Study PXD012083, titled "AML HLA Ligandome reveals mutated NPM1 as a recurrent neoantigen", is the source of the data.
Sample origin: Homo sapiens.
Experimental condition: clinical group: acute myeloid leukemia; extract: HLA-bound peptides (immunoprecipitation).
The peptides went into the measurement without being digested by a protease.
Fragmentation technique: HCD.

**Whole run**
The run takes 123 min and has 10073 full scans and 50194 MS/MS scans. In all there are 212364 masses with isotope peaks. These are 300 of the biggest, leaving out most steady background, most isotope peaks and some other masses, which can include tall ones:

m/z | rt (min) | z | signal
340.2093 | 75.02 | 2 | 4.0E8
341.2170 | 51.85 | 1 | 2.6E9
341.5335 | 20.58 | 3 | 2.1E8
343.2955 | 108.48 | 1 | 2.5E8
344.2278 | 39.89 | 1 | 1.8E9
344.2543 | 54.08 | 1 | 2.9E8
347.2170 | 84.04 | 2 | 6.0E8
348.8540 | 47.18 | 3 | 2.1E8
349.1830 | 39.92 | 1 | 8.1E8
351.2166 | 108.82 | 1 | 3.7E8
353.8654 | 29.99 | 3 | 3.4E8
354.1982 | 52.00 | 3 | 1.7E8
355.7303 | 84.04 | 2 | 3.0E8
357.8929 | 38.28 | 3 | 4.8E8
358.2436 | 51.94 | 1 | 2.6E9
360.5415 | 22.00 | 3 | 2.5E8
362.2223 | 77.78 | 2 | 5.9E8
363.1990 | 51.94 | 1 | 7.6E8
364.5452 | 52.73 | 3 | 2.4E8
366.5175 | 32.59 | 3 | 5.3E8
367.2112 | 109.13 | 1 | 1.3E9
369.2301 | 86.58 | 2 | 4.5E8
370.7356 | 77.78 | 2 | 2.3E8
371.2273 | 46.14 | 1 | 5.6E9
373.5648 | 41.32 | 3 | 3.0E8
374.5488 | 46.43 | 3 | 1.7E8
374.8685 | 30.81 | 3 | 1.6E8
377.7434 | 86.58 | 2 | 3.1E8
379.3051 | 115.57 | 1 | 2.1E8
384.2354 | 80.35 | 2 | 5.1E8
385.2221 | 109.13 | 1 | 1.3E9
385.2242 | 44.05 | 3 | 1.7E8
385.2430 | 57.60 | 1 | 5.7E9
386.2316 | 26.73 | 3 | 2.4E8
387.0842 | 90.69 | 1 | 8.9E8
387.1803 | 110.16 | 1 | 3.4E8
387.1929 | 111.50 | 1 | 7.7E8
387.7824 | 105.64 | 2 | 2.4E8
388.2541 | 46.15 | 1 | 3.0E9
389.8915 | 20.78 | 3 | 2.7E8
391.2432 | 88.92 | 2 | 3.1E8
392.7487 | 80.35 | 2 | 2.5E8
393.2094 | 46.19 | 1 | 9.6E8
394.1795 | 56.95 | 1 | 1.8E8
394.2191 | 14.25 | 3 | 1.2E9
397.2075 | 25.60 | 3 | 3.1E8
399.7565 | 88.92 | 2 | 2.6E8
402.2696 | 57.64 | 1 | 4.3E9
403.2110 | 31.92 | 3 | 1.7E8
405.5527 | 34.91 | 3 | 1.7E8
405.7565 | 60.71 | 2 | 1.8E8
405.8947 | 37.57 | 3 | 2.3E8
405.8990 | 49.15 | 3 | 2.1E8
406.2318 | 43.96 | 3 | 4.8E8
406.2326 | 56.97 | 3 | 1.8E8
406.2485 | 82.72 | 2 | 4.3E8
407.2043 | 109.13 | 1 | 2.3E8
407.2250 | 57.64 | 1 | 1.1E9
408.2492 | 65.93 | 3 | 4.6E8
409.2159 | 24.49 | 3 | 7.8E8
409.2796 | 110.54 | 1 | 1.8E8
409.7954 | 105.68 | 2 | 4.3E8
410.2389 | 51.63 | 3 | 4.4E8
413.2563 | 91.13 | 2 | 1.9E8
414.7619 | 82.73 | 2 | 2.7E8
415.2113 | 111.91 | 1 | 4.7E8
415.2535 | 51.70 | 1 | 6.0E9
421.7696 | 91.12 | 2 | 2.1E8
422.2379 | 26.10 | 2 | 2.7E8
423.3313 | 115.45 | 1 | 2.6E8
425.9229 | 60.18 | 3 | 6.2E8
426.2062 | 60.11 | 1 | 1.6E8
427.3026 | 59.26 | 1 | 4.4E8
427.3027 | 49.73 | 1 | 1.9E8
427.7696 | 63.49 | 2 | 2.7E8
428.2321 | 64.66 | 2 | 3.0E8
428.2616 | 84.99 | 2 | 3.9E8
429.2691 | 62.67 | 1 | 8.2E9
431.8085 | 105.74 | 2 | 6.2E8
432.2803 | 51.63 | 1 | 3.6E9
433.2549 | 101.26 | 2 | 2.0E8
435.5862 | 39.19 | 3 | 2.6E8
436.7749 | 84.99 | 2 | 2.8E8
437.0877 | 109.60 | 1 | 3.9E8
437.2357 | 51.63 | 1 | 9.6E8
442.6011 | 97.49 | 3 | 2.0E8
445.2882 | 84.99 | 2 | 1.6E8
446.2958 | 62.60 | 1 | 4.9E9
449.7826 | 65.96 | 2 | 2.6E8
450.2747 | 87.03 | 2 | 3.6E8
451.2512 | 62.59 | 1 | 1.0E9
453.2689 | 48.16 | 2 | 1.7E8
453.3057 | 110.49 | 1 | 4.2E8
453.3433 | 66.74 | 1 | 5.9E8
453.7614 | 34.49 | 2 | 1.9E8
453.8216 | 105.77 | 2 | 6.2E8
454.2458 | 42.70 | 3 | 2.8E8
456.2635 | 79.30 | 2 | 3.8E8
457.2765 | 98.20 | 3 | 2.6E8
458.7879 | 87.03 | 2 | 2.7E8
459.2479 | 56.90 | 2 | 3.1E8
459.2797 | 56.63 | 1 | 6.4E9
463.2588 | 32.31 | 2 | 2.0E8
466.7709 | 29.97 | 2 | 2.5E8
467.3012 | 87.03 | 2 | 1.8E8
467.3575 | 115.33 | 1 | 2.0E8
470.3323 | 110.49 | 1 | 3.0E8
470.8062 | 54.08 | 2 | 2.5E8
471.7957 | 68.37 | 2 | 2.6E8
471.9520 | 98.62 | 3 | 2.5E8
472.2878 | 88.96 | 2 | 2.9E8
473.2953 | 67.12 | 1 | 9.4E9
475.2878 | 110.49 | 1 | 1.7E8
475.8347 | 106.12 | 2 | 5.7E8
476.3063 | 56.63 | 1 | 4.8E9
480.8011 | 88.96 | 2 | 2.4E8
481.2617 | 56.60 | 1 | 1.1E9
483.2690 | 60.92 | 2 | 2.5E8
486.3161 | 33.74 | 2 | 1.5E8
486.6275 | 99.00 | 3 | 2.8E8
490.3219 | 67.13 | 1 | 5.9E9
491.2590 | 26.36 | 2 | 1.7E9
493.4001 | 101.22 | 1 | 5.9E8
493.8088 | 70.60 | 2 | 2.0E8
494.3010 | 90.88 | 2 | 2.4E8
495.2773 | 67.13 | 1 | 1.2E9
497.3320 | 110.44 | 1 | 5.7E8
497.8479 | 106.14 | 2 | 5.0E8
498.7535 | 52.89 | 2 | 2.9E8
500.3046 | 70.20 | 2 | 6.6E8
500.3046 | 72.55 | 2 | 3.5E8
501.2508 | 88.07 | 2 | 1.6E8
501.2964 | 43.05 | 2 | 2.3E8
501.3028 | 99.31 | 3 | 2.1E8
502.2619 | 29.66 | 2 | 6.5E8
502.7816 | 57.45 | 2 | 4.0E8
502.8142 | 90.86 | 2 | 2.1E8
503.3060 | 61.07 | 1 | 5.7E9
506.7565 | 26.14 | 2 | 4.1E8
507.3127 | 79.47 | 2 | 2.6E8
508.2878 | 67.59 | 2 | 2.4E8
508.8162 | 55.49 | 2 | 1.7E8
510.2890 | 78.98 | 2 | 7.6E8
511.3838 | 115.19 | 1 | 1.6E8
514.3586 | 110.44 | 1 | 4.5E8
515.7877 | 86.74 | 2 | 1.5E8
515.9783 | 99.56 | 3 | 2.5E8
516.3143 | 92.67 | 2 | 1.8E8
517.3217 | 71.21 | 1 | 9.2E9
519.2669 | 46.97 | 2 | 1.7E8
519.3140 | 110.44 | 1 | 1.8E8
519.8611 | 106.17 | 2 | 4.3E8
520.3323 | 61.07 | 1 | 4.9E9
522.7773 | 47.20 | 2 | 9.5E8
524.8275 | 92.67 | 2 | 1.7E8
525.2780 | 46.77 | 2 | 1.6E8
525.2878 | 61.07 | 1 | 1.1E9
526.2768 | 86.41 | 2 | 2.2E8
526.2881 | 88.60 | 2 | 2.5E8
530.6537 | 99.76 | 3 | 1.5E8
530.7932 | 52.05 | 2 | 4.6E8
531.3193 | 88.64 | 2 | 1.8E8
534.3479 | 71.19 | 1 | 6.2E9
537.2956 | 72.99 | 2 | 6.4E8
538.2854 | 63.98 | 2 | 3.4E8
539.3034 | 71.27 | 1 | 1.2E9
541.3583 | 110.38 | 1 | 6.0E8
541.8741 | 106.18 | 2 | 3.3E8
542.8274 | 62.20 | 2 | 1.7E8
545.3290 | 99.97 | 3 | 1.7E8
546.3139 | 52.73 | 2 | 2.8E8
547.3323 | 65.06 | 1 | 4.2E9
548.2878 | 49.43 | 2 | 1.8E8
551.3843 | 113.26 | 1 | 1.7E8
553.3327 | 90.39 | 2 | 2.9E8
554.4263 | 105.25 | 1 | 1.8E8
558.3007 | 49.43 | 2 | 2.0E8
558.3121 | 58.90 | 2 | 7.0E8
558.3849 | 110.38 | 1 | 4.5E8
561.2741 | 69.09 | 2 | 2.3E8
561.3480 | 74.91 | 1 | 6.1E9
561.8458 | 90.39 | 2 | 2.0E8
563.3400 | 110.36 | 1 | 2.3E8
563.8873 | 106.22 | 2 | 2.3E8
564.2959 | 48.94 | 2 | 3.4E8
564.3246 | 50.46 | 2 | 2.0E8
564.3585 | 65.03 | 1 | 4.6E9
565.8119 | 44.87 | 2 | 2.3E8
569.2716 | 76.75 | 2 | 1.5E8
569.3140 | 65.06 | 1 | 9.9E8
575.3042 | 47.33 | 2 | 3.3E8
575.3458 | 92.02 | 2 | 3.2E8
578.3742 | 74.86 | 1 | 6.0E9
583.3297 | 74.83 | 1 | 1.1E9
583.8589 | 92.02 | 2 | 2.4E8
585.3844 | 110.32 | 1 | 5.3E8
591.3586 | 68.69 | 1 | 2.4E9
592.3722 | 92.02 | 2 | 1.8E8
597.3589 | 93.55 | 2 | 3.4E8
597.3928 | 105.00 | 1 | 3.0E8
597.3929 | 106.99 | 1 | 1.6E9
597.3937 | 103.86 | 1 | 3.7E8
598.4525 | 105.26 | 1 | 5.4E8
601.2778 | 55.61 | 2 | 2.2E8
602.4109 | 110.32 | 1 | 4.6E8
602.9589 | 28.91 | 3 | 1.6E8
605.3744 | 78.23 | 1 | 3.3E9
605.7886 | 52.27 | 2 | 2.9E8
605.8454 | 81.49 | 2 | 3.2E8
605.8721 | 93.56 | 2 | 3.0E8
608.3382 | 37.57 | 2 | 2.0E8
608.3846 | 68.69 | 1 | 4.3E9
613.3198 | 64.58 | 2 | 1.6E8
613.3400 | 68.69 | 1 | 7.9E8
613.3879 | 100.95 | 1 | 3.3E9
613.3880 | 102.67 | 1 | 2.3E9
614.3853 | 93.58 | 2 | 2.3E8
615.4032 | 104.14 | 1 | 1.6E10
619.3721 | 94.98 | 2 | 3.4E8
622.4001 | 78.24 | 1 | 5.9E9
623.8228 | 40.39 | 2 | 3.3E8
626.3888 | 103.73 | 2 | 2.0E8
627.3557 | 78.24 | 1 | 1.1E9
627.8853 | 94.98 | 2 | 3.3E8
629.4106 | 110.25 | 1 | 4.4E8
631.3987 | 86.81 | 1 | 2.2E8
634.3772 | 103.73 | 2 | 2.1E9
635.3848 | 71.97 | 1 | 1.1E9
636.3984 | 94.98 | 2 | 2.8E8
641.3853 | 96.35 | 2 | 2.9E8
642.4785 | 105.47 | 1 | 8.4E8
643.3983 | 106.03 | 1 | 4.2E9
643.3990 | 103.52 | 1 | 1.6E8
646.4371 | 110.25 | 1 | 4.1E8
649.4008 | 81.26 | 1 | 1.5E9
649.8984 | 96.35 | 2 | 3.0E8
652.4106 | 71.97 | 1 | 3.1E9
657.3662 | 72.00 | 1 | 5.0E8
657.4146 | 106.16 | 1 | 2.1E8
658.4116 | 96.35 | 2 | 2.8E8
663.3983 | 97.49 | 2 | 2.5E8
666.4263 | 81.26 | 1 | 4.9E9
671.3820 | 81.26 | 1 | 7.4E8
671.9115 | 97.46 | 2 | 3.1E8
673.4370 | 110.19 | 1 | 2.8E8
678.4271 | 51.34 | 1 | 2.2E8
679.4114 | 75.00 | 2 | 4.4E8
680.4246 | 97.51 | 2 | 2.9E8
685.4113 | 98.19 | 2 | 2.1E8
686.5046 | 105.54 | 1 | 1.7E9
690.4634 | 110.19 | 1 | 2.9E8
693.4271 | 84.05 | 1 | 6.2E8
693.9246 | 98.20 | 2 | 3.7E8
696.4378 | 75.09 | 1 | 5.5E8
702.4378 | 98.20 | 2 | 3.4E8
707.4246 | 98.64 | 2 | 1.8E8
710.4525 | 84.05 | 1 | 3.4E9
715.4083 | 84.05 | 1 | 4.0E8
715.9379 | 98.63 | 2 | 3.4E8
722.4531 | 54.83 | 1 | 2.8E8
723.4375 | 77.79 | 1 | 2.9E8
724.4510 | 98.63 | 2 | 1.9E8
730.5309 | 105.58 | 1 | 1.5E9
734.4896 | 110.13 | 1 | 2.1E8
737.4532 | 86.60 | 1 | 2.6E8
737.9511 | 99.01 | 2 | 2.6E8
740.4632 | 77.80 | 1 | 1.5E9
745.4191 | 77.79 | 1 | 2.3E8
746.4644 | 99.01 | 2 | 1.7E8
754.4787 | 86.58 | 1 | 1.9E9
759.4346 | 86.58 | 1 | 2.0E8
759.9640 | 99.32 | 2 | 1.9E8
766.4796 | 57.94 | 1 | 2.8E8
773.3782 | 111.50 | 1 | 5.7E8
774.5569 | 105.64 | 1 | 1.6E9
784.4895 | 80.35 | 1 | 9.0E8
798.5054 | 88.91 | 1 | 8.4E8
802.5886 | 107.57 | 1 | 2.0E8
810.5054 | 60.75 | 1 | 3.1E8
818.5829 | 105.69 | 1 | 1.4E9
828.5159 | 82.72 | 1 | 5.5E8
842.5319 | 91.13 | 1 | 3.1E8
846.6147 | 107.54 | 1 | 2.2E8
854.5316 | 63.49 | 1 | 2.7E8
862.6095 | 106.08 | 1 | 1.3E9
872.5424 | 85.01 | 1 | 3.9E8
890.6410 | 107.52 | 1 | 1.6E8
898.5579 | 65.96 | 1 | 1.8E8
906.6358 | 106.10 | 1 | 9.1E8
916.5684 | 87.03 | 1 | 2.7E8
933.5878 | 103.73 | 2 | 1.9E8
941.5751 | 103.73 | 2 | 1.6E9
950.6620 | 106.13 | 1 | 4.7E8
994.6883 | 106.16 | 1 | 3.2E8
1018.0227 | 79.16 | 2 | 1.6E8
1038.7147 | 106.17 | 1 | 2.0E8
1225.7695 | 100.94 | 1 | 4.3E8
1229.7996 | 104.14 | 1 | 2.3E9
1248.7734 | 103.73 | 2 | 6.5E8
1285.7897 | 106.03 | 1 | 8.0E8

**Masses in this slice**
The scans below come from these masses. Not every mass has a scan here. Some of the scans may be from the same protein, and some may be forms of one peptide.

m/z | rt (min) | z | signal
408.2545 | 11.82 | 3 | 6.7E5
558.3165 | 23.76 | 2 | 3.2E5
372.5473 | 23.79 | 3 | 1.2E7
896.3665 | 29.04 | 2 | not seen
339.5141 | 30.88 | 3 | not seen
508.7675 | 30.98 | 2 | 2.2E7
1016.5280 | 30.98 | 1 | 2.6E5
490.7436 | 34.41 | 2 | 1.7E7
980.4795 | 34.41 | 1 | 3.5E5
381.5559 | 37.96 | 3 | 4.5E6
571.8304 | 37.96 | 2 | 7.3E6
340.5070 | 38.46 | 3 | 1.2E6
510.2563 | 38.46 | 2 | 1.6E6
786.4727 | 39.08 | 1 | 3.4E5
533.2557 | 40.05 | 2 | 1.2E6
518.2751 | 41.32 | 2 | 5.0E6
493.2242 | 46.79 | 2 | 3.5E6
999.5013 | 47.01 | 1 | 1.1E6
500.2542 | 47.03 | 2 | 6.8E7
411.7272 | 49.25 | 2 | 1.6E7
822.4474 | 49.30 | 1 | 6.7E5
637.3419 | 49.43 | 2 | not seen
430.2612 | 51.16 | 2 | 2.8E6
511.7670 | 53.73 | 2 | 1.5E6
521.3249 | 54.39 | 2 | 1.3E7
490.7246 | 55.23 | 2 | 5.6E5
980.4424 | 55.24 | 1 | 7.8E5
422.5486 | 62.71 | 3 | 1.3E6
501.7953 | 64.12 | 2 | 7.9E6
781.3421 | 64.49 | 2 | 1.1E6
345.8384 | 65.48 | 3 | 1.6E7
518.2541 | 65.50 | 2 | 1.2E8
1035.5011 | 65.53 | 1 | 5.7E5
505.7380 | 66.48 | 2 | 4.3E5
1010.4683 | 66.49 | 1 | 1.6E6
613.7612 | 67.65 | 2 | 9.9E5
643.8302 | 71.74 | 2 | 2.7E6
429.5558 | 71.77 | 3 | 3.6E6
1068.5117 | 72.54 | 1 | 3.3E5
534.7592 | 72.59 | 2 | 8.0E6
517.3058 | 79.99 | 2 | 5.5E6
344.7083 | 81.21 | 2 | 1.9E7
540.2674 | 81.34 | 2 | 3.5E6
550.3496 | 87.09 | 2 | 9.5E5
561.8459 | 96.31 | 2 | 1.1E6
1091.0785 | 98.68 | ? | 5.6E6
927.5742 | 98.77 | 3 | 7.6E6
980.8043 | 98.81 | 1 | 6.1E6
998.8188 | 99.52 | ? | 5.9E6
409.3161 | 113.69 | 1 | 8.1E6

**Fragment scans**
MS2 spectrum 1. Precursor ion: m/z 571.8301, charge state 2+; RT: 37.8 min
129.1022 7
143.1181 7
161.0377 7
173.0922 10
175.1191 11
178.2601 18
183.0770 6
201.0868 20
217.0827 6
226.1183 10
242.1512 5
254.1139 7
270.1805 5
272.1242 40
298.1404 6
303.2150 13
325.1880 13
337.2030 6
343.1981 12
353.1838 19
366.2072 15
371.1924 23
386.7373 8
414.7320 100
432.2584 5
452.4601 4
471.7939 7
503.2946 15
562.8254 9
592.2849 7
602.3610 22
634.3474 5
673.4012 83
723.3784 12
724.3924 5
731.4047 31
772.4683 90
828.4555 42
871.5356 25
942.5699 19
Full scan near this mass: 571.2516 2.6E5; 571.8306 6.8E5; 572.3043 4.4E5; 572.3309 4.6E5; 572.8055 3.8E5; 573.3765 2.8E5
Leading candidate: EAAVVAVAEKR
P(correct): 0.99
Protein: Selenoprotein H (SELENOH, Q8IZQ5)
What each peak is: 772.4683 is y7, 673.4012 is y6, 272.1242 is b3, 871.5356 is y8, 371.1924 is b4, 602.3610 is y5, 201.0868 is b2, 942.5699 is y9, 353.1838 is b4-H2O, 503.2946 is y4, 303.2150 is y2, 343.1981 is a4, 175.1191 is y1, 173.0922 is a2, 562.8254 is precursor-H2O++, 386.7373 is y7++, 254.1139 is b3-H2O, 471.7939 is y9++, 183.0770 is b2-H2O, 337.2030 is y6++, 432.2584 is y3, 270.1805 is AVV internal, 242.1512 is AAV internal

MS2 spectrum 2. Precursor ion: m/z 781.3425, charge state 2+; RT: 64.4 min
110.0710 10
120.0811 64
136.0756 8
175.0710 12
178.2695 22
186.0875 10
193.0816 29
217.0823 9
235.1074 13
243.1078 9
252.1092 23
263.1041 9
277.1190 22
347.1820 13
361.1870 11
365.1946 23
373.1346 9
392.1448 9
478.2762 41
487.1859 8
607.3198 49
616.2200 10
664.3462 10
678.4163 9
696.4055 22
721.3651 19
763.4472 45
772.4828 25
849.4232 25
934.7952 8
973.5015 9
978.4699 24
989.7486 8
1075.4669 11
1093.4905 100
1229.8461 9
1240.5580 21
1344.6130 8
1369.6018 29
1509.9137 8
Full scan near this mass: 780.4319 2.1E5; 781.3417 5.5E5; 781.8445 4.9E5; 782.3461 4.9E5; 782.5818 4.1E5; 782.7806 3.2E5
Leading candidate: HNLLEGGQEDFESS
P(correct): 0.99
Protein: Keratin, type I cytoskeletal 9 (KRT9, P35527) (or a close relative), a common contaminant
What each peak is: 1093.4905 is b10, 120.0811 is imm F, 607.3198 is b5, 478.2762 is b4, 1369.6018 is b12, 193.0816 is y2, 849.4232 is b8, 978.4699 is b9, 252.1092 is b2, 365.1946 is b3, 277.1190 is FE internal, 1240.5580 is b11, 721.3651 is b7, 347.1820 is b3-H2O, 235.1074 is DF-CO internal, 175.0710 is y2-H2O, 361.1870 is b7++, 110.0710 is imm H, 186.0875 is GQ internal, 664.3462 is b6, 263.1041 is DF internal, 243.1078 is GGQ internal, 392.1448 is EDF internal, 373.1346 is QED internal, 217.0823 is ES internal

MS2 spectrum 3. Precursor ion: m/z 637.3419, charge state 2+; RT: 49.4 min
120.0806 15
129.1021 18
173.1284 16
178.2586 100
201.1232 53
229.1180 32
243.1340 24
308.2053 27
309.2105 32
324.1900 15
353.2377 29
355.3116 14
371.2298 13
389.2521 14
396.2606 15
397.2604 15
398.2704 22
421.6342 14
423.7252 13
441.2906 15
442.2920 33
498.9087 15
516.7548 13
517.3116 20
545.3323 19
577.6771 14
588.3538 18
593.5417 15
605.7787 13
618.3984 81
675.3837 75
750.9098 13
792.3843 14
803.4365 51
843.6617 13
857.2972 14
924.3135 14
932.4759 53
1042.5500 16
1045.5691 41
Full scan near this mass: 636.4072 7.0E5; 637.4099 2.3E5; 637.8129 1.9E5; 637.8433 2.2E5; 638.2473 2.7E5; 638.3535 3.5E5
Leading candidate: EVLEQSAQTLR
P(correct): 0.99
Protein: Ras GTPase-activating protein 4 (RASA4, O43374) (or a close relative)
What each peak is: 675.3837 is y6, 932.4759 is y8, 201.1232 is a2, 803.4365 is y7, 1045.5691 is y9, 229.1180 is b2, 517.3116 is y4, 588.3538 is y5, 324.1900 is b3-H2O, 389.2521 is y3

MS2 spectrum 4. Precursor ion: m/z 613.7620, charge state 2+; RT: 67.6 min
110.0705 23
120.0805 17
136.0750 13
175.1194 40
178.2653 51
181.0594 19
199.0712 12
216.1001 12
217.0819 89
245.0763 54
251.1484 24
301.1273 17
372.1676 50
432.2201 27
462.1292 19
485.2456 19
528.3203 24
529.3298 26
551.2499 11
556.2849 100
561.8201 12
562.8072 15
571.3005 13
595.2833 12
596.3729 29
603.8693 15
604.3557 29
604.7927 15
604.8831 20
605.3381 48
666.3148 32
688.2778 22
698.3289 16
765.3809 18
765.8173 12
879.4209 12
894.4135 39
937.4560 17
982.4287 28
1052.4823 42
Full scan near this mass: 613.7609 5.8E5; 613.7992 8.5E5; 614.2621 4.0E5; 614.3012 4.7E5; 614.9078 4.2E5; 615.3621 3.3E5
Leading candidate: DECNVAYHIY
P(correct): 0.99
Protein: E3 ubiquitin-protein ligase UHRF2 (UHRF2, Q96PU4)
What each peak is: 217.0819 is a2, 245.0763 is b2, 666.3148 is y5, 982.4287 is y8, 432.2201 is y3, 110.0705 is imm H, 462.1292 is b4, 485.2456 is AYHI internal, 765.3809 is y6, 136.0750 is imm Y, 595.2833 is y4, 879.4209 is y7

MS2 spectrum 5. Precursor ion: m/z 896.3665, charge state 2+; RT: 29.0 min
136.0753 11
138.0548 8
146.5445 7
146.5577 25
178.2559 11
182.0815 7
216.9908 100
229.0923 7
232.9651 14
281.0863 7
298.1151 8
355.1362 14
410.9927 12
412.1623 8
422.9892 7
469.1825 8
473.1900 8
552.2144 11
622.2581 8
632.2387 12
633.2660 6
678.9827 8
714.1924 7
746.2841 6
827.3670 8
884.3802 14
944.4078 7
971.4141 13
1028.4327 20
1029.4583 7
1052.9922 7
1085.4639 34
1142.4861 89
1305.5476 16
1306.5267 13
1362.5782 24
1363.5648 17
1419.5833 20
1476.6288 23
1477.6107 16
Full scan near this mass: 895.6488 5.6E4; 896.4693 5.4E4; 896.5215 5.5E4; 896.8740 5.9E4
Leading candidate: GGGGSGGGYGGGSGSRGGSGGSY
P(correct): 0.99
Protein: Keratin, type I cytoskeletal 9 (KRT9, P35527) (or a close relative), a common contaminant
What each peak is: 1142.4861 is y14, 1085.4639 is y13, 1362.5782 is y16, 1476.6288 is y18, 1419.5833 is y17, 1028.4327 is y12, 1305.5476 is y15, 355.1362 is b6-H2O, 884.3802 is y10, 971.4141 is y11, 632.2387 is b9-H2O, 136.0753 is imm Y, 298.1151 is b5-H2O, 412.1623 is b7-H2O, 469.1825 is b8-H2O, 827.3670 is y9, 229.0923 is b4, 182.0815 is y1, 633.2660 is b17++, 746.2841 is b11-H2O

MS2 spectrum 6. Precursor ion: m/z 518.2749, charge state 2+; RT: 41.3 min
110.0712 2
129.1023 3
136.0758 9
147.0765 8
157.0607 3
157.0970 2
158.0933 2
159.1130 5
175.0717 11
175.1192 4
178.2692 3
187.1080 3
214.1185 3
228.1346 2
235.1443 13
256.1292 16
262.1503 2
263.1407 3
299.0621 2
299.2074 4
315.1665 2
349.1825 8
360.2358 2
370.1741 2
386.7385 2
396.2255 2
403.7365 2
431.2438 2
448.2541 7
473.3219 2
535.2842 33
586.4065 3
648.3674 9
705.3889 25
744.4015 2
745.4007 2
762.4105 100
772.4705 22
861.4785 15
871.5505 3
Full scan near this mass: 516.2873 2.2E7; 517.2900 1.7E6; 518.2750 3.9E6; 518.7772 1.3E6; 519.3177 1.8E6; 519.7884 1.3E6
Leading candidate: SSVGGLSVSSR
P(correct): 0.99
Protein: Dedicator of cytokinesis protein 2 (DOCK2, Q92608)
What each peak is: 762.4105 is y8, 535.2842 is y5, 705.3889 is y7, 256.1292 is b3-H2O, 861.4785 is y9, 175.0717 is b2, 648.3674 is y6, 147.0765 is a2, 349.1825 is y3, 448.2541 is y4, 159.1130 is SV-CO internal, 175.1192 is y1, 129.1023 is VG-CO internal, 187.1080 is SV internal, 214.1185 is VGG internal, 157.0607 is b2-H2O, 228.1346 is GGL internal, 157.0970 is VG internal, 744.4015 is y8-H2O, 431.2438 is y9++, 315.1665 is GGLS internal, 262.1503 is y2, 158.0933 is y1-NH3, 370.1741 is b5-H2O
Further peaks fit a co-eluting peptide: YVGEIIGKR [z=2] - 263.1407 is b2, 360.2358 is y3, 473.3219 is y4, 586.4065 is y5, 772.4705 is y7

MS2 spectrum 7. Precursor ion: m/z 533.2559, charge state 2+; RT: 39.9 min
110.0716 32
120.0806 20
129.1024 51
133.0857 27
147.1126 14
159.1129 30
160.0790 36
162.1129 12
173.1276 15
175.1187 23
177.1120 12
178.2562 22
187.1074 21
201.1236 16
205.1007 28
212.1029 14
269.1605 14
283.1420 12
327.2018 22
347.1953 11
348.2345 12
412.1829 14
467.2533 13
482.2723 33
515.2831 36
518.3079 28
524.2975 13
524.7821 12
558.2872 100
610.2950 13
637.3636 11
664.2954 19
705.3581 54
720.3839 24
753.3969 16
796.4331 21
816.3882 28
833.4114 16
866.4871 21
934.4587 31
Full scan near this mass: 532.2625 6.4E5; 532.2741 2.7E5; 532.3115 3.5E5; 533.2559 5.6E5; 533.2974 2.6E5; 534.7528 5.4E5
Leading candidate: MTQFPNAEK
P(correct): 0.99
Protein: Dedicator of cytokinesis protein 2 (DOCK2, Q92608)
What each peak is: 558.2872 is y5, 705.3581 is y6, 129.1024 is y1-H2O, 934.4587 is y8, 205.1007 is a2, 816.3882 is y7-NH3, 120.0806 is imm F, 833.4114 is y7, 147.1126 is y1, 412.1829 is PNAE internal, 283.1420 is PNA internal, 347.1953 is y3

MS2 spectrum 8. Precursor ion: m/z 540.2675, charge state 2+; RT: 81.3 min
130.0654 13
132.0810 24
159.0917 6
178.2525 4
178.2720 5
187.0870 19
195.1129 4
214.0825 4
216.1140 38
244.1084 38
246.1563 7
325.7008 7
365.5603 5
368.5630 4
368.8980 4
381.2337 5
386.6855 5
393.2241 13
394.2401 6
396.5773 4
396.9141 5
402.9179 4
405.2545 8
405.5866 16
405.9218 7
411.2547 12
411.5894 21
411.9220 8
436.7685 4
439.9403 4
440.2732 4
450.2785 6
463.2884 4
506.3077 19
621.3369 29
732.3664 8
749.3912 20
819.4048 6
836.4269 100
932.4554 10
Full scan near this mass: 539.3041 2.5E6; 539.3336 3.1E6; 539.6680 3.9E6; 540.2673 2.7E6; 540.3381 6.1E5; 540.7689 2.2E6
Leading candidate: GWSQDLFRA
P(correct): 0.99
Protein: NADH dehydrogenase [ubiquinone] 1 alpha subcomplex assembly factor 2 (NDUFAF2, Q8N183)
What each peak is: 836.4269 is y7, 216.1140 is a2, 244.1084 is b2, 621.3369 is y5, 749.3912 is y6, 506.3077 is y4, 393.2241 is y3, 732.3664 is y6-NH3, 246.1563 is y2, 819.4048 is y7-NH3, 159.0917 is imm W

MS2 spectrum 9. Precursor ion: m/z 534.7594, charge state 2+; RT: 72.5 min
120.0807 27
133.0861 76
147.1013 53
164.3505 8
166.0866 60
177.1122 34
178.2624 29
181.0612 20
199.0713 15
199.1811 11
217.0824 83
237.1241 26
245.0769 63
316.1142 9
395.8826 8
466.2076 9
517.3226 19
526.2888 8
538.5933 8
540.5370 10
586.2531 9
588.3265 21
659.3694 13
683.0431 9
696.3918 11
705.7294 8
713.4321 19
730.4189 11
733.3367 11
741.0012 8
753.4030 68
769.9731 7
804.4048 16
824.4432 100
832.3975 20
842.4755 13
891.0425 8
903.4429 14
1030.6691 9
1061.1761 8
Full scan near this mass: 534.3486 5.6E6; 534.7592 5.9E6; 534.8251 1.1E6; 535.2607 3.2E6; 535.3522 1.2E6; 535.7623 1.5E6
Leading candidate: DEAGGRFVAF
P(correct): 0.99
Protein: Ubiquitin recognition factor in ER-associated degradation protein 1 (UFD1, Q92890)
What each peak is: 824.4432 is y8, 217.0824 is a2, 753.4030 is y7, 245.0769 is b2, 166.0866 is y1, 120.0807 is imm F, 237.1241 is y2, 832.3975 is b8, 804.4048 is a8, 903.4429 is b9, 733.3367 is b7, 696.3918 is y6, 586.2531 is b6, 316.1142 is b3

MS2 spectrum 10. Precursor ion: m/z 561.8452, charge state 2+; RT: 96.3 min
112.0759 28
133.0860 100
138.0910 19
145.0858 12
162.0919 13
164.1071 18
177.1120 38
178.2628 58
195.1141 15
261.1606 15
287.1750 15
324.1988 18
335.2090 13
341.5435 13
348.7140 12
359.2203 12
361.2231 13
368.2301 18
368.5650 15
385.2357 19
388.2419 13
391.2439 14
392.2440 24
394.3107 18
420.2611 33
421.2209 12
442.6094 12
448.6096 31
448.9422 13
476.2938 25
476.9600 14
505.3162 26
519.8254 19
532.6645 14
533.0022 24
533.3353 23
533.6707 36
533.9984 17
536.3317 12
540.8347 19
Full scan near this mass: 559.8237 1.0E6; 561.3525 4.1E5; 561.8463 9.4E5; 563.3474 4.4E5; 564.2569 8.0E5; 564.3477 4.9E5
Leading candidate: no peptide assigned

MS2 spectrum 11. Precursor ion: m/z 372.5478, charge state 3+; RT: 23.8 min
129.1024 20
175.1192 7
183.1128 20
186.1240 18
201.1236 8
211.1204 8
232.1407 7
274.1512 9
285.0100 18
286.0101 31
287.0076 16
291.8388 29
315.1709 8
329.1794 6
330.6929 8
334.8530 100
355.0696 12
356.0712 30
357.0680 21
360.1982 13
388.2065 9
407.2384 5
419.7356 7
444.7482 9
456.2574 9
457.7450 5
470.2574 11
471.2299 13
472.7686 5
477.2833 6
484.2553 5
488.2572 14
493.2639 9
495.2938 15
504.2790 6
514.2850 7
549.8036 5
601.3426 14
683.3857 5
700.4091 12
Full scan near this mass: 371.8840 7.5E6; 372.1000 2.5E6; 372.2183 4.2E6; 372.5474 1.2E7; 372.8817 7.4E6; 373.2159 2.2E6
Leading candidate: ARIDRSREL
P(correct): 0.90
Protein: Rho guanine nucleotide exchange factor 2 (ARHGEF2, Q92974)
What each peak is: 388.2065 is y6++, 456.2574 is b4, 444.7482 is y7++, 211.1204 is b2-NH3, 330.6929 is y5++, 419.7356 is b7-NH3++, 514.2850 is y8-NH3++, 504.2790 is y4, 484.2553 is b8-NH3++

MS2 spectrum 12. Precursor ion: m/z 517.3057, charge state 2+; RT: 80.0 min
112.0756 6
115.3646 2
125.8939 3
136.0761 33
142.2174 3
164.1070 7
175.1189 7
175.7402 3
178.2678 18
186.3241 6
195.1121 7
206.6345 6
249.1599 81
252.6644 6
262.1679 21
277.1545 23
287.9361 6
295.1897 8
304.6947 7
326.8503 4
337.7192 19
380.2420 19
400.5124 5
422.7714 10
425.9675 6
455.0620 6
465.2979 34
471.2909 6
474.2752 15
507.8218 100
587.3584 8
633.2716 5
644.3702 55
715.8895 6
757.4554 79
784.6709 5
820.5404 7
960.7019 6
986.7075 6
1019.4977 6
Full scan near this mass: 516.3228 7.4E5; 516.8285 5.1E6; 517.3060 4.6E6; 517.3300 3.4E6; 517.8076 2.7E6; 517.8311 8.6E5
Leading candidate: YIIGLIADR
P(correct): 0.99
Protein: Dedicator of cytokinesis protein 2 (DOCK2, Q92608)
What each peak is: 249.1599 is a2, 757.4554 is y7, 644.3702 is y6, 136.0761 is imm Y, 277.1545 is b2, 587.3584 is y5, 175.1189 is y1

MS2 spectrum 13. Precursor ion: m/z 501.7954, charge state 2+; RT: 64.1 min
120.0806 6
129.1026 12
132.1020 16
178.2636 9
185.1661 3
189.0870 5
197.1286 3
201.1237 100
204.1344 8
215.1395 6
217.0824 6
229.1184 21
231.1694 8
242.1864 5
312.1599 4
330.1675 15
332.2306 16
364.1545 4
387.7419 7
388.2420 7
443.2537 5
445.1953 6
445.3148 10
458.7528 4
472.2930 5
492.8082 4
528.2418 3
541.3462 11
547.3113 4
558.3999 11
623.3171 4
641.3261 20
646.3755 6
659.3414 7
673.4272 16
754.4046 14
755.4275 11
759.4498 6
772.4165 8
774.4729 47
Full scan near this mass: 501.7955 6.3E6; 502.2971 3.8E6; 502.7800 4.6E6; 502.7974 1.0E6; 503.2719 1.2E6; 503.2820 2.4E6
Leading candidate: DITDIIKGK
P(correct): 0.99
Protein: Dedicator of cytokinesis protein 2 (DOCK2, Q92608)
What each peak is: 201.1237 is a2, 774.4729 is y7, 229.1184 is b2, 332.2306 is y3, 673.4272 is y6, 330.1675 is b3, 129.1026 is y1-H2O, 558.3999 is y5, 445.3148 is y4, 204.1344 is y2, 388.2420 is y7++ 13C, 387.7419 is y7++, 215.1395 is IT internal, 217.0824 is TD internal, 445.1953 is b4, 189.0870 is TD-CO internal, 242.1864 is IK internal, 443.2537 is ITDI internal, 312.1599 is b3-H2O, 197.1286 is IT-H2O internal

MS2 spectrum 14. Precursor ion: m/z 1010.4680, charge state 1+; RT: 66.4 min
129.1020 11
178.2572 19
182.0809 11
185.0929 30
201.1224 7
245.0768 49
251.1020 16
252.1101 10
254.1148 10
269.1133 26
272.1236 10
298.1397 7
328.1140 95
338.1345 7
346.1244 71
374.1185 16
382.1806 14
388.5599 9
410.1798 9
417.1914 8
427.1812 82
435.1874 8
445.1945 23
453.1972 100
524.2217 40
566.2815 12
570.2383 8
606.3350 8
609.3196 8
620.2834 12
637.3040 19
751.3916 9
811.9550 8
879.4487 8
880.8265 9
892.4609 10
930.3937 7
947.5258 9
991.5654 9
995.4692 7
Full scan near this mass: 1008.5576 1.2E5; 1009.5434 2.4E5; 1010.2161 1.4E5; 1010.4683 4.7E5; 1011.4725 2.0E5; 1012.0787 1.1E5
Leading candidate: DETVLPSSY
P(correct): 0.99
Protein: Ras GTPase-activating protein 4 (RASA4, O43374) (or a close relative)
What each peak is: 453.1972 is y4, 427.1812 is b4-H2O, 346.1244 is b3, 245.0768 is b2, 185.0929 is PS internal, 269.1133 is y2, 445.1945 is b4, 251.1020 is y2-H2O, 566.2815 is y5, 182.0809 is y1, 254.1148 is PSS-H2O internal, 272.1236 is PSS internal, 435.1874 is y4-H2O, 338.1345 is y3-H2O, 201.1224 is TV internal

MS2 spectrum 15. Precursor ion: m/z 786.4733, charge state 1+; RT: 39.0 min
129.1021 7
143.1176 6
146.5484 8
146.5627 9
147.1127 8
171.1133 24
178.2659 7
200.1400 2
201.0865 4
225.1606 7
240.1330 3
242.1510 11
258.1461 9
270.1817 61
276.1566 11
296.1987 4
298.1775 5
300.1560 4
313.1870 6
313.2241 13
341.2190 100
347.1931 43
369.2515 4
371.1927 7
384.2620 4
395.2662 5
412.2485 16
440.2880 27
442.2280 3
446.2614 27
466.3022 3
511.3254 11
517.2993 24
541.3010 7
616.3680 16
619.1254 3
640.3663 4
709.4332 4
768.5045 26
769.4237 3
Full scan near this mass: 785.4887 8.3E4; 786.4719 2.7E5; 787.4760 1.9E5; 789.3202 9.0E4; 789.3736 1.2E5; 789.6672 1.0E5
Leading candidate: AVVAVAEK
P(correct): 0.99
Protein: Selenoprotein H (SELENOH, Q8IZQ5)
What each peak is: 341.2190 is b4, 270.1817 is b3, 347.1931 is y3, 440.2880 is b5, 446.2614 is y4, 517.2993 is y5, 171.1133 is b2, 616.3680 is y6, 313.2241 is a4, 242.1510 is AVA internal, 511.3254 is b6, 276.1566 is y2, 258.1461 is y2-H2O, 147.1127 is y1, 371.1927 is AVAE internal, 129.1021 is y1-H2O, 143.1176 is a2, 201.0865 is AE internal, 640.3663 is b7, 300.1560 is VAE internal, 369.2515 is VVAV internal

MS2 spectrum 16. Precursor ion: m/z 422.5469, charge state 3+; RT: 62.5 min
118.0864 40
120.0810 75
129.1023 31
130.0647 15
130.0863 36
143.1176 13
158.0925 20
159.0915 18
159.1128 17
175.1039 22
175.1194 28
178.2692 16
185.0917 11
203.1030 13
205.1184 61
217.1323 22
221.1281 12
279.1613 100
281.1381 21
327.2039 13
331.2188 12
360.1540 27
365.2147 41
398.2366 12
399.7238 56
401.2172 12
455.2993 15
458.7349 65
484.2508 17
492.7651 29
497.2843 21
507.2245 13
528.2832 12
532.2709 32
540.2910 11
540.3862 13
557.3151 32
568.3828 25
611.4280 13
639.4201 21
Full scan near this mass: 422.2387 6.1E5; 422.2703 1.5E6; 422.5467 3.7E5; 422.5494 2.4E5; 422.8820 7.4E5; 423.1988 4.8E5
Leading candidate: TTFPFDPERR
P(correct): 0.99
Protein: ATP-dependent DNA helicase Q5 (RECQL5, O94762)
What each peak is: 279.1613 is y4++, 120.0810 is imm F, 458.7349 is y7++, 557.3151 is y4, 532.2709 is y8++, 175.1194 is y1, 360.1540 is PFD internal, 158.0925 is y1-NH3, 203.1030 is b2, 507.2245 is FPFD internal, 331.2188 is y2, 540.2910 is y4-NH3, 185.0917 is b2-H2O

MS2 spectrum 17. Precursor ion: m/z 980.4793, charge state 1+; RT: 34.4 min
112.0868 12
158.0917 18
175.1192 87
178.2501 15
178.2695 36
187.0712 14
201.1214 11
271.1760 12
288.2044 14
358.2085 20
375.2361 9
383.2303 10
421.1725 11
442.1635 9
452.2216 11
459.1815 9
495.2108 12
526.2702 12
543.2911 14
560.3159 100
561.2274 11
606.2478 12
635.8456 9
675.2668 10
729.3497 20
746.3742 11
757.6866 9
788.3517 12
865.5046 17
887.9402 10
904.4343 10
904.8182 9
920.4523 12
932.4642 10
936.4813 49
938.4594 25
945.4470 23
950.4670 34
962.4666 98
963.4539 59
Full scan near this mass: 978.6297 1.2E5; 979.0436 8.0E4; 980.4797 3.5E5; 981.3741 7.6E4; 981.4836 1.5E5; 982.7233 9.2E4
Leading candidate: FSGEGQSLR
P(correct): 0.99
Protein: Ubiquitin recognition factor in ER-associated degradation protein 1 (UFD1, Q92890)
What each peak is: 560.3159 is y5, 962.4666 is precursor-H2O, 175.1192 is y1, 963.4539 is precursor-NH3, 729.3497 is y7-NH3, 288.2044 is y2, 187.0712 is GE internal, 543.2911 is y5-NH3, 606.2478 is b6, 112.0868 is imm R-NH3, 788.3517 is b8-H2O, 746.3742 is y7, 421.1725 is b4, 375.2361 is y3

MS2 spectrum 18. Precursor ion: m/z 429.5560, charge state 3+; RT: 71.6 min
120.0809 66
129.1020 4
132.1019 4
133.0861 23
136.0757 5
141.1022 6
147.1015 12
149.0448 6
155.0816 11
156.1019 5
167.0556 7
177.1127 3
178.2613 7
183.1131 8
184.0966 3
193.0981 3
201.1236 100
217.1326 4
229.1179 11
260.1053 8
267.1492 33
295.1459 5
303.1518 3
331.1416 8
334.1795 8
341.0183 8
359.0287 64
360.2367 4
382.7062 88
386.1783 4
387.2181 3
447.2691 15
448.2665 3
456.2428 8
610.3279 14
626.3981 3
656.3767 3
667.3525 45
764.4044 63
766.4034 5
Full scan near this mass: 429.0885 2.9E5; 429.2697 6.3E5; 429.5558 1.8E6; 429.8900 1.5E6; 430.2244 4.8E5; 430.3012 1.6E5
Leading candidate: DLFFPGYSKGR
P(correct): 0.99
Protein: E3 ubiquitin-protein ligase UHRF2 (UHRF2, Q96PU4)
What each peak is: 201.1236 is a2, 382.7062 is y7++, 120.0809 is imm F, 764.4044 is y7, 667.3525 is y6, 267.1492 is FF-CO internal, 447.2691 is y4, 610.3279 is y5, 155.0816 is PG internal, 229.1179 is b2, 334.1795 is y6++, 456.2428 is y8++, 295.1459 is FF internal, 136.0757 is imm Y, 360.2367 is y3

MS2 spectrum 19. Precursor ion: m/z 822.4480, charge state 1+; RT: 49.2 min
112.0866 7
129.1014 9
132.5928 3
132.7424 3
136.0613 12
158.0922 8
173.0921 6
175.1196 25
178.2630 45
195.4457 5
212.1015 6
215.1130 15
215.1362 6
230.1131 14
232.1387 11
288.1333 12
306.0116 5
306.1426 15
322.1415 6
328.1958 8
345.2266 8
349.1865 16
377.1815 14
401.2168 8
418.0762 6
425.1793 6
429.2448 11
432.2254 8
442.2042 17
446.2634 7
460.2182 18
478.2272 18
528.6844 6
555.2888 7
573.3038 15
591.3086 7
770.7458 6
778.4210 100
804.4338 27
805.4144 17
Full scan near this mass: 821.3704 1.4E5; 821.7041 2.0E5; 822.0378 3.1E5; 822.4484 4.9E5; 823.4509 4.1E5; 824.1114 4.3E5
Leading candidate: TAGFTIGR
P(correct): 0.99
Protein: Mediator of RNA polymerase II transcription subunit 12 (MED12, Q93074)
What each peak is: 804.4338 is precursor-H2O, 175.1196 is y1, 460.2182 is b5-H2O, 478.2272 is b5, 805.4144 is precursor-NH3, 349.1865 is a4, 573.3038 is b6-H2O, 306.1426 is GFT internal, 230.1131 is b3, 377.1815 is b4, 288.1333 is GFT-H2O internal, 429.2448 is y4-NH3, 232.1387 is y2, 345.2266 is y3, 112.0866 is imm R-NH3, 446.2634 is y4, 591.3086 is b6, 173.0921 is b2

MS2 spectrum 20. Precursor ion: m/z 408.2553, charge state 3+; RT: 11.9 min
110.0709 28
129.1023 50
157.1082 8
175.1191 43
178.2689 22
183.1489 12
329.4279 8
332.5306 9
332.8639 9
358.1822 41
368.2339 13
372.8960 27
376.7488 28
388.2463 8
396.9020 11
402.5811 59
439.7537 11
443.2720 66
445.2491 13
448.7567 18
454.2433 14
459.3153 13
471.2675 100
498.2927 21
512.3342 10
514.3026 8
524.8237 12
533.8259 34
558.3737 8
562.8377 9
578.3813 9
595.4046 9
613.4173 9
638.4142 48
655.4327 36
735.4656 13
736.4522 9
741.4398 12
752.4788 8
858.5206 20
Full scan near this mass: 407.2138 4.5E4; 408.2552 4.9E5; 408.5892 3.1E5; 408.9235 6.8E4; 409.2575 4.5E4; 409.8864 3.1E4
Leading candidate: RGGSLPPVKRR
P(correct): 0.99
Protein: Metastasis-associated protein MTA1 (MTA1, Q13330)
What each peak is: 471.2675 is b5, 443.2720 is a5, 402.5811 is precursor-NH3+++, 638.4142 is y5-NH3, 175.1191 is y1, 358.1822 is b4, 655.4327 is y5, 533.8259 is y10++, 376.7488 is y6++, 454.2433 is b5-NH3, 368.2339 is y6-NH3++, 459.3153 is y3, 735.4656 is y6-NH3, 524.8237 is b10++, 157.1082 is y1-H2O, 752.4788 is y6, 558.3737 is y4

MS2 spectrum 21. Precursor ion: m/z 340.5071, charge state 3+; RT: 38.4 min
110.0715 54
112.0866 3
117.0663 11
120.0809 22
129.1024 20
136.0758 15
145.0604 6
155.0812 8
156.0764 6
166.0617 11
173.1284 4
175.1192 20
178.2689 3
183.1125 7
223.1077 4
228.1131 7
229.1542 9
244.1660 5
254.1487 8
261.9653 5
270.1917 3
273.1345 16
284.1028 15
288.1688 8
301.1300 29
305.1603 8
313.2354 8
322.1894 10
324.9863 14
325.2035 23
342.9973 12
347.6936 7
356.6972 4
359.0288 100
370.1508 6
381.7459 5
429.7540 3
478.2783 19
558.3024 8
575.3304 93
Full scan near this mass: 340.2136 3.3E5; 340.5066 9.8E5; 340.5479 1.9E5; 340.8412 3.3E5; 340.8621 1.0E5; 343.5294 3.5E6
Leading candidate: GSYHPGVFR
P(correct): 0.99
Protein: Ras GTPase-activating protein 4 (RASA4, O43374) (or a close relative)
What each peak is: 575.3304 is y5, 110.0715 is imm H, 301.1300 is YH internal, 120.0809 is imm F, 175.1192 is y1, 478.2783 is y4, 273.1345 is YH-CO internal, 136.0758 is imm Y, 117.0663 is a2, 322.1894 is y2, 155.0812 is PG internal, 305.1603 is y2-NH3, 288.1688 is y5++, 558.3024 is y5-NH3, 254.1487 is PGV internal, 145.0604 is b2, 356.6972 is y6++, 112.0866 is imm R-NH3

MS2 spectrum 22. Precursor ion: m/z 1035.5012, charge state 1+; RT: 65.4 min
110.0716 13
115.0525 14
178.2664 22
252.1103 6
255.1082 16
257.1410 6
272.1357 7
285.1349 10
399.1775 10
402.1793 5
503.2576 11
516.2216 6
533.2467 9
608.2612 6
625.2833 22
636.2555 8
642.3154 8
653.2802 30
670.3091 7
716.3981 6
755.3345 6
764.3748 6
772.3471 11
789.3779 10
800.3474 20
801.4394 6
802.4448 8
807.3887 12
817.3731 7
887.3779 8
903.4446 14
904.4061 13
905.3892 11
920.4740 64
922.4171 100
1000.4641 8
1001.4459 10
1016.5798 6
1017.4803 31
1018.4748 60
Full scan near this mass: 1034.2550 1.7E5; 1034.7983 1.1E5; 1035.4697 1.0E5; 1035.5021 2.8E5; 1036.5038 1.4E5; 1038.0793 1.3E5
Leading candidate: DRFNHFSL
P(correct): 0.99
Protein: Glucose-6-phosphate isomerase (GPI, P06744)
What each peak is: 920.4740 is y7, 1018.4748 is precursor-NH3, 653.2802 is b5-NH3, 800.3474 is b6-NH3, 903.4446 is y7-NH3, 110.0716 is imm H, 904.4061 is b7, 503.2576 is y4, 789.3779 is a6, 285.1349 is HF internal, 399.1775 is FNH internal, 533.2467 is b4, 887.3779 is b7-NH3, 642.3154 is a5, 670.3091 is b5, 272.1357 is b2, 817.3731 is b6, 252.1103 is NH internal, 764.3748 is y6, 257.1410 is HF-CO internal, 516.2216 is b4-NH3

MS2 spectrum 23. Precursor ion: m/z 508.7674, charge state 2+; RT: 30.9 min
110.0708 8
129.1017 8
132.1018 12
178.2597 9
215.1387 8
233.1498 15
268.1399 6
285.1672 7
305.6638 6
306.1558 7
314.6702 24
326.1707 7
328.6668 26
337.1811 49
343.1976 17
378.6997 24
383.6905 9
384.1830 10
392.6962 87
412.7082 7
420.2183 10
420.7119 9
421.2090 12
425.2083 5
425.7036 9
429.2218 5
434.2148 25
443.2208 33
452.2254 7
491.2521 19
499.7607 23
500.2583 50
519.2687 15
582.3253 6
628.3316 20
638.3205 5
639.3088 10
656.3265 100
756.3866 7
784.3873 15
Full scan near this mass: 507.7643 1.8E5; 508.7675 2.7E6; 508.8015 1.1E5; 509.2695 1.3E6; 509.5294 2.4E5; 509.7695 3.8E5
Leading candidate: QRFSHQTL
P(correct): 0.99
Protein: Mediator of RNA polymerase II transcription subunit 12 (MED12, Q93074)
What each peak is: 656.3265 is b5, 392.6962 is b6++, 500.2583 is precursor-NH3++, 443.2208 is b7++, 328.6668 is b5++, 434.2148 is b7-H2O++, 499.7607 is precursor-H2O++, 628.3316 is a5, 343.1976 is y3-H2O, 784.3873 is b6, 233.1498 is y2, 519.2687 is b4, 132.1018 is y1, 384.1830 is b6-NH3++, 383.6905 is b6-H2O++, 110.0708 is imm H, 215.1387 is y2-H2O, 756.3866 is a6, 285.1672 is b2, 268.1399 is b2-NH3, 638.3205 is b5-H2O

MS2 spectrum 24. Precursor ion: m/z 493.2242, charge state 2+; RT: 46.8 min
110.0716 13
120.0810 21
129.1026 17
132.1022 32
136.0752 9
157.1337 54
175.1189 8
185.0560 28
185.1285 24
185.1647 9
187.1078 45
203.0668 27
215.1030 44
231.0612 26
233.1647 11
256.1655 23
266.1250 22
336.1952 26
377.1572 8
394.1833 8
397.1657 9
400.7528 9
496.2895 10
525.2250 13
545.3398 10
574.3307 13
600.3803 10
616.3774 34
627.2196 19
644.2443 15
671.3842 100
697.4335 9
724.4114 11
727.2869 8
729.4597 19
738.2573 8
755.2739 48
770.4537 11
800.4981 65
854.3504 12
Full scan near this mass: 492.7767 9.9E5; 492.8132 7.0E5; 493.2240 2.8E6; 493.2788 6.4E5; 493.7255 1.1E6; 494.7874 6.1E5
Leading candidate: DDMQHQVL
P(correct): 0.99
Protein: Dedicator of cytokinesis protein 2 (DOCK2, Q92608)
What each peak is: 755.2739 is b6, 132.1022 is y1, 203.0668 is a2, 231.0612 is b2, 627.2196 is b5, 110.0716 is imm H, 525.2250 is MQHQ internal, 854.3504 is b7, 496.2895 is y4, 397.1657 is MQH internal, 394.1833 is QHQ internal, 738.2573 is b6-NH3, 727.2869 is a6

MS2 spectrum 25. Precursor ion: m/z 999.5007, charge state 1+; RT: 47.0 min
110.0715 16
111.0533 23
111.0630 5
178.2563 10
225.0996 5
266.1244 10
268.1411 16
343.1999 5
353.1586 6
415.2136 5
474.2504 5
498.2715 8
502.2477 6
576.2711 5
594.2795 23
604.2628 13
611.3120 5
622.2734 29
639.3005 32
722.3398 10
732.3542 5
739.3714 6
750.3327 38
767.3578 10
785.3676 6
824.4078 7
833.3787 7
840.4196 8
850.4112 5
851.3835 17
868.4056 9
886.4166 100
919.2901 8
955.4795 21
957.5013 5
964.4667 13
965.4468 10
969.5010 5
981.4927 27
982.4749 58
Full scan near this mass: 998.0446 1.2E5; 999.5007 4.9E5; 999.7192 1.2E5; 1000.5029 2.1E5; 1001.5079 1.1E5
Relative to scan 23, this peptide measures about 17.03 Da lighter. Shifted by that mass: scan 23's b2 to 268.1411, b4 to 502.2477, b5 to 639.3005, b6 to 767.3578.
Leading candidate: (-17.03)-QRFSHQTL
P(correct): 0.99
Protein: Mediator of RNA polymerase II transcription subunit 12 (MED12, Q93074)
What each peak is: 982.4749 is precursor-NH3, 750.3327 is b6-NH3, 639.3005 is b5, 622.2734 is b5-NH3, 981.4927 is precursor-H2O, 851.3835 is b7-NH3, 268.1411 is b2, 110.0715 is imm H, 767.3578 is b6, 266.1244 is HQ internal, 868.4056 is b7, 498.2715 is y4, 502.2477 is b4, 353.1586 is SHQ internal, 732.3542 is y6, 343.1999 is y3-H2O, 850.4112 is b7-H2O, 415.2136 is b3, 225.0996 is SH internal, 474.2504 is a4

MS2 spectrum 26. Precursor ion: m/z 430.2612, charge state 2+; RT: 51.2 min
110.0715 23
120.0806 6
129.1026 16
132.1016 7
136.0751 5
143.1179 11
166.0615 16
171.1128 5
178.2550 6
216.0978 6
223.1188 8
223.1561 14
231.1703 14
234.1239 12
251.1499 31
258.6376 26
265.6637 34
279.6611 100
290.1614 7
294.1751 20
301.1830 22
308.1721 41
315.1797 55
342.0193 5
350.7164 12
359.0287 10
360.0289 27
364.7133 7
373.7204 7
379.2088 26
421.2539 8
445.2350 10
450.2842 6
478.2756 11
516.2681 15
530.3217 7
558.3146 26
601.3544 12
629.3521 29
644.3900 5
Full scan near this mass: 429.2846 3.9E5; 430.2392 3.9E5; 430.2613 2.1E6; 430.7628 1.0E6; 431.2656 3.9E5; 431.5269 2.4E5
Leading candidate: LHGLHAVL
P(correct): 0.80
Close rivals: HIQHIVI, 0.20
Protein: Uncharacterized protein C6orf47 (C6orf47, O95873), if the peptide is right
What each peak is, assuming the first: 279.6611 is b5++, 315.1797 is b6++, 308.1721 is b3, 251.1499 is b2, 629.3521 is b6, 558.3146 is b5, 379.2088 is GLHA internal, 110.0715 is imm H, 223.1561 is a2, 231.1703 is y2, 601.3544 is a6, 143.1179 is GL-CO internal, 421.2539 is b4, 132.1016 is y1, 364.7133 is b7++, 373.7204 is y7++, 530.3217 is a5, 290.1614 is b3-H2O, 171.1128 is GL internal

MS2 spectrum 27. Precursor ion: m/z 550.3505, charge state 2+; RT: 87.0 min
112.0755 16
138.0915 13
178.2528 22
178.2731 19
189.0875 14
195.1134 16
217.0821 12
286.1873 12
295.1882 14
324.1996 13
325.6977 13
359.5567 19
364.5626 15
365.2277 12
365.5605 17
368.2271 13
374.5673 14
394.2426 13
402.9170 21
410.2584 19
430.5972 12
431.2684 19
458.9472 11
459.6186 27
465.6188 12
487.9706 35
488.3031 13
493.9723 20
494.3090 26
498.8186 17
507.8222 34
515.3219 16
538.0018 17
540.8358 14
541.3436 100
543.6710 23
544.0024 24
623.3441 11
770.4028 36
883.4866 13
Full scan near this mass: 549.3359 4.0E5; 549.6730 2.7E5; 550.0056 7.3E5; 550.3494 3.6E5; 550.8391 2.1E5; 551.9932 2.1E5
Leading candidate: unassigned

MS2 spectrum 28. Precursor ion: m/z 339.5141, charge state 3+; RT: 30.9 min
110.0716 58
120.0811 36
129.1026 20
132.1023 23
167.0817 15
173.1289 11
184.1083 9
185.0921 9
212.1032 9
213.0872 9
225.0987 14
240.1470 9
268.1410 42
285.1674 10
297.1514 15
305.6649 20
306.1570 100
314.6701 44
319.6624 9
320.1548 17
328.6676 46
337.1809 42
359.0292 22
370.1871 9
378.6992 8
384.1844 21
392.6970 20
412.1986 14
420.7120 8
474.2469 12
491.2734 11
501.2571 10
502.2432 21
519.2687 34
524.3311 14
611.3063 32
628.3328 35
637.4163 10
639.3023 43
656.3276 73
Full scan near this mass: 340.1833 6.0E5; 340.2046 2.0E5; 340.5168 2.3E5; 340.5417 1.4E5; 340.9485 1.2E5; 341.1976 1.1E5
Same neutral mass as scan 23, at another charge and at about the same time. Recurring here: that scan's b2, b4, b5, b5++, b6++ and y1.
Leading candidate: QRFSHQTL
P(correct): 0.99
Protein: Mediator of RNA polymerase II transcription subunit 12 (MED12, Q93074)
What each peak is: 656.3276 is b5, 110.0716 is imm H, 328.6676 is b5++, 639.3023 is b5-NH3, 268.1410 is b2-NH3, 120.0811 is imm F, 628.3328 is a5, 519.2687 is b4, 132.1023 is y1, 384.1844 is b6-NH3++, 502.2432 is b4-NH3, 392.6970 is b6++, 320.1548 is b5-NH3++, 225.0987 is SH internal, 491.2734 is a4, 501.2571 is b4-H2O, 285.1674 is b2, 319.6624 is b5-H2O++

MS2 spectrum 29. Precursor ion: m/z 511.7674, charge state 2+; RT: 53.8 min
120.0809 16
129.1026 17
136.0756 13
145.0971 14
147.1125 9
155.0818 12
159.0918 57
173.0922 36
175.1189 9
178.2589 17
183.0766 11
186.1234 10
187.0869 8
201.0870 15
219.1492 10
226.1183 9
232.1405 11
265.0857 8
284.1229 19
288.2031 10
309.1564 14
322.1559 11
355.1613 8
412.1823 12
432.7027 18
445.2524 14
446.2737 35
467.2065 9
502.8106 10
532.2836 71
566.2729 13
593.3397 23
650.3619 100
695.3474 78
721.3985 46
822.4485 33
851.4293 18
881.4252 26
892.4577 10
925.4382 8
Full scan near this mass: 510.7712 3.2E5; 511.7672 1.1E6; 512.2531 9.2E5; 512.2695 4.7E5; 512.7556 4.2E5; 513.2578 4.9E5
Relative to scan 19, the neutral mass is about 200.08 Da heavier. Shared peaks include scan 19's y1, y2 and y4.
Leading candidate: EATAGFTIGR
P(correct): 0.99
Protein: Mediator of RNA polymerase II transcription subunit 12 (MED12, Q93074)
What each peak is: 650.3619 is y6, 721.3985 is y7, 173.0922 is a2, 446.2737 is y4, 822.4485 is y8, 593.3397 is y5, 284.1229 is b3-H2O, 120.0809 is imm F, 201.0870 is b2, 412.1823 is b5-H2O, 232.1405 is y2, 183.0766 is b2-H2O, 175.1189 is y1, 355.1613 is b4-H2O

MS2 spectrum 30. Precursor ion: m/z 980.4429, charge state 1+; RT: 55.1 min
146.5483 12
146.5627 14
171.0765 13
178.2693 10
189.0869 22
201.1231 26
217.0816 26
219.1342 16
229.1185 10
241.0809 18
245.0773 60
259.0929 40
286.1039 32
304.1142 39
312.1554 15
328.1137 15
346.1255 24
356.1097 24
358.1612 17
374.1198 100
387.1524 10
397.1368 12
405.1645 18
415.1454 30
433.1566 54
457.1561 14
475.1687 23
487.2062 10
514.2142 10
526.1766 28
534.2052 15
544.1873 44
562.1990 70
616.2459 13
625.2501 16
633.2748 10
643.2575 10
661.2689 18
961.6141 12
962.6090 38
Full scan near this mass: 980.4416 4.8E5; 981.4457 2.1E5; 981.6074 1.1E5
Leading candidate: STDEEVTSL
P(correct): 0.95
Protein: Transcription elongation factor A protein 1 (TCEA1, P23193)
What each peak is: 374.1198 is DEE internal, 562.1990 is b5, 433.1566 is b4, 544.1873 is b5-H2O, 304.1142 is b3, 415.1454 is b4-H2O, 201.1231 is y2-H2O, 346.1255 is TDE internal, 356.1097 is DEE-H2O internal, 475.1687 is TDEE internal, 189.0869 is b2, 405.1645 is a4, 661.2689 is b6, 358.1612 is EEV internal, 219.1342 is y2, 534.2052 is a5, 328.1137 is TDE-H2O internal, 633.2748 is a6, 643.2575 is b6-H2O

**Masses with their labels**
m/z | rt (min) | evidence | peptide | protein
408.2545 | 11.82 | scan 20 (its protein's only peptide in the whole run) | RGGSLPPVKRR | MTA1 (rests on one peptide)
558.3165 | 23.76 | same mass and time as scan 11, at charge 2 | ARIDRSREL | ARHGEF2
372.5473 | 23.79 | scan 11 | ARIDRSREL | ARHGEF2
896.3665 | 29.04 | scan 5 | GGGGSGGGYGGGSGSRGGSGGSY | KRT9 (or a close relative), a contaminant
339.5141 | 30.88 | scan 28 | QRFSHQTL | MED12
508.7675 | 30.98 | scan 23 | QRFSHQTL | MED12
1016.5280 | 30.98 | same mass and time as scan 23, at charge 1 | QRFSHQTL | MED12
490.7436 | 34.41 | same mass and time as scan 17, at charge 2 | FSGEGQSLR | UFD1
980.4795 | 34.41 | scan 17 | FSGEGQSLR | UFD1
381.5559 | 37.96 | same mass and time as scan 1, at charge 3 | EAAVVAVAEKR | SELENOH
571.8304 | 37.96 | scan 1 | EAAVVAVAEKR | SELENOH
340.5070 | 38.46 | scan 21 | GSYHPGVFR | RASA4 (or a close relative)
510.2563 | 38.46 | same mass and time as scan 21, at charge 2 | GSYHPGVFR | RASA4 (or a close relative)
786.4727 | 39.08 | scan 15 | AVVAVAEK | SELENOH
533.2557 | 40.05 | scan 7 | MTQFPNAEK | DOCK2
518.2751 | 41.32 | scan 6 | SSVGGLSVSSR | DOCK2
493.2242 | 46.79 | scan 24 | DDMQHQVL | DOCK2
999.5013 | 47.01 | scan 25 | (-17.03)-QRFSHQTL | MED12
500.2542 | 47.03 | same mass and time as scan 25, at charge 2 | (-17.03)-QRFSHQTL | MED12
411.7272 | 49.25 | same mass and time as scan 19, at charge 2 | TAGFTIGR | MED12
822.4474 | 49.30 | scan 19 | TAGFTIGR | MED12
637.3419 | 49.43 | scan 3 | EVLEQSAQTLR | RASA4 (or a close relative)
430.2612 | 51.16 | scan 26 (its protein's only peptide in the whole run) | LHGLHAVL (uncertain) | C6orf47, if the peptide is right (rests on one peptide)
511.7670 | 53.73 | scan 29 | EATAGFTIGR | MED12
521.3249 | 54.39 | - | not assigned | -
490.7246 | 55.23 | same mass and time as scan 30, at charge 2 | STDEEVTSL | TCEA1
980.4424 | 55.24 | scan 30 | STDEEVTSL | TCEA1
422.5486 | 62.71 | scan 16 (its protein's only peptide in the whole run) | TTFPFDPERR | RECQL5 (rests on one peptide)
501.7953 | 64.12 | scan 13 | DITDIIKGK | DOCK2
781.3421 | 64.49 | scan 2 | HNLLEGGQEDFESS | KRT9 (or a close relative), a contaminant
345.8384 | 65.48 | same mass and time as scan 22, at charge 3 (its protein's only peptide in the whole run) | DRFNHFSL | GPI (rests on one peptide)
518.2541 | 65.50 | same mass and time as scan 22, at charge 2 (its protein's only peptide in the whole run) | DRFNHFSL | GPI (rests on one peptide)
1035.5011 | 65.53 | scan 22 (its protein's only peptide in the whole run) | DRFNHFSL | GPI (rests on one peptide)
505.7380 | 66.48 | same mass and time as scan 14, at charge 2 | DETVLPSSY | RASA4 (or a close relative)
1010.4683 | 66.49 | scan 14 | DETVLPSSY | RASA4 (or a close relative)
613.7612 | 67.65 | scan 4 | DECNVAYHIY | UHRF2
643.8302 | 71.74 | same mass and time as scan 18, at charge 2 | DLFFPGYSKGR | UHRF2
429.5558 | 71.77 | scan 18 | DLFFPGYSKGR | UHRF2
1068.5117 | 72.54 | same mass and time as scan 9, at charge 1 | DEAGGRFVAF | UFD1
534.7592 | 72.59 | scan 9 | DEAGGRFVAF | UFD1
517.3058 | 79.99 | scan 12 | YIIGLIADR | DOCK2
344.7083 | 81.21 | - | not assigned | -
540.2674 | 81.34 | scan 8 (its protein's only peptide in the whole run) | GWSQDLFRA | NDUFAF2 (rests on one peptide)
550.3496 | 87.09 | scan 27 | not assigned | -
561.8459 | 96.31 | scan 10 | not assigned | -
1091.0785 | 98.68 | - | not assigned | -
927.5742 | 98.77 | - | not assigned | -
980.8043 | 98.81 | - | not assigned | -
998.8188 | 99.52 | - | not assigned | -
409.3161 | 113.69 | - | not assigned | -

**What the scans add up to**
- Scans 1 and 15: 2 peptides of Selenoprotein H (SELENOH, Q8IZQ5). These scans cover residues 11-21 of its 122 residues.
- Scans 2 and 5: 2 peptides of Keratin, type I cytoskeletal 9 (KRT9, P35527), a common contaminant. These scans cover residues 455-468 and 498-520 of its 623 residues.
- Scans 3, 14 and 21: 3 peptides of Ras GTPase-activating protein 4 (RASA4, O43374). These scans cover residues 260-268, 407-417 and 680-688 of its 803 residues. Each could also come from a close relative.
- Scans 4 and 18: 2 peptides of E3 ubiquitin-protein ligase UHRF2 (UHRF2, Q96PU4). These scans cover residues 363-372 and 792-802 of its 802 residues.
- Scans 6, 7, 12, 13 and 24: 5 peptides of Dedicator of cytokinesis protein 2 (DOCK2, Q92608). These scans cover residues 329-337, 587-597, 679-687, 873-880 and 1379-1387 of its 1830 residues.
- Scans 9 and 17: 2 peptides of Ubiquitin recognition factor in ER-associated degradation protein 1 (UFD1, Q92890). These scans cover residues 284-301 of its 307 residues.
- Scans 19, 23, 25, 28 and 29: 3 peptides of Mediator of RNA polymerase II transcription subunit 12 (MED12, Q93074). These scans cover residues 446-455 and 2014-2021 of its 2177 residues.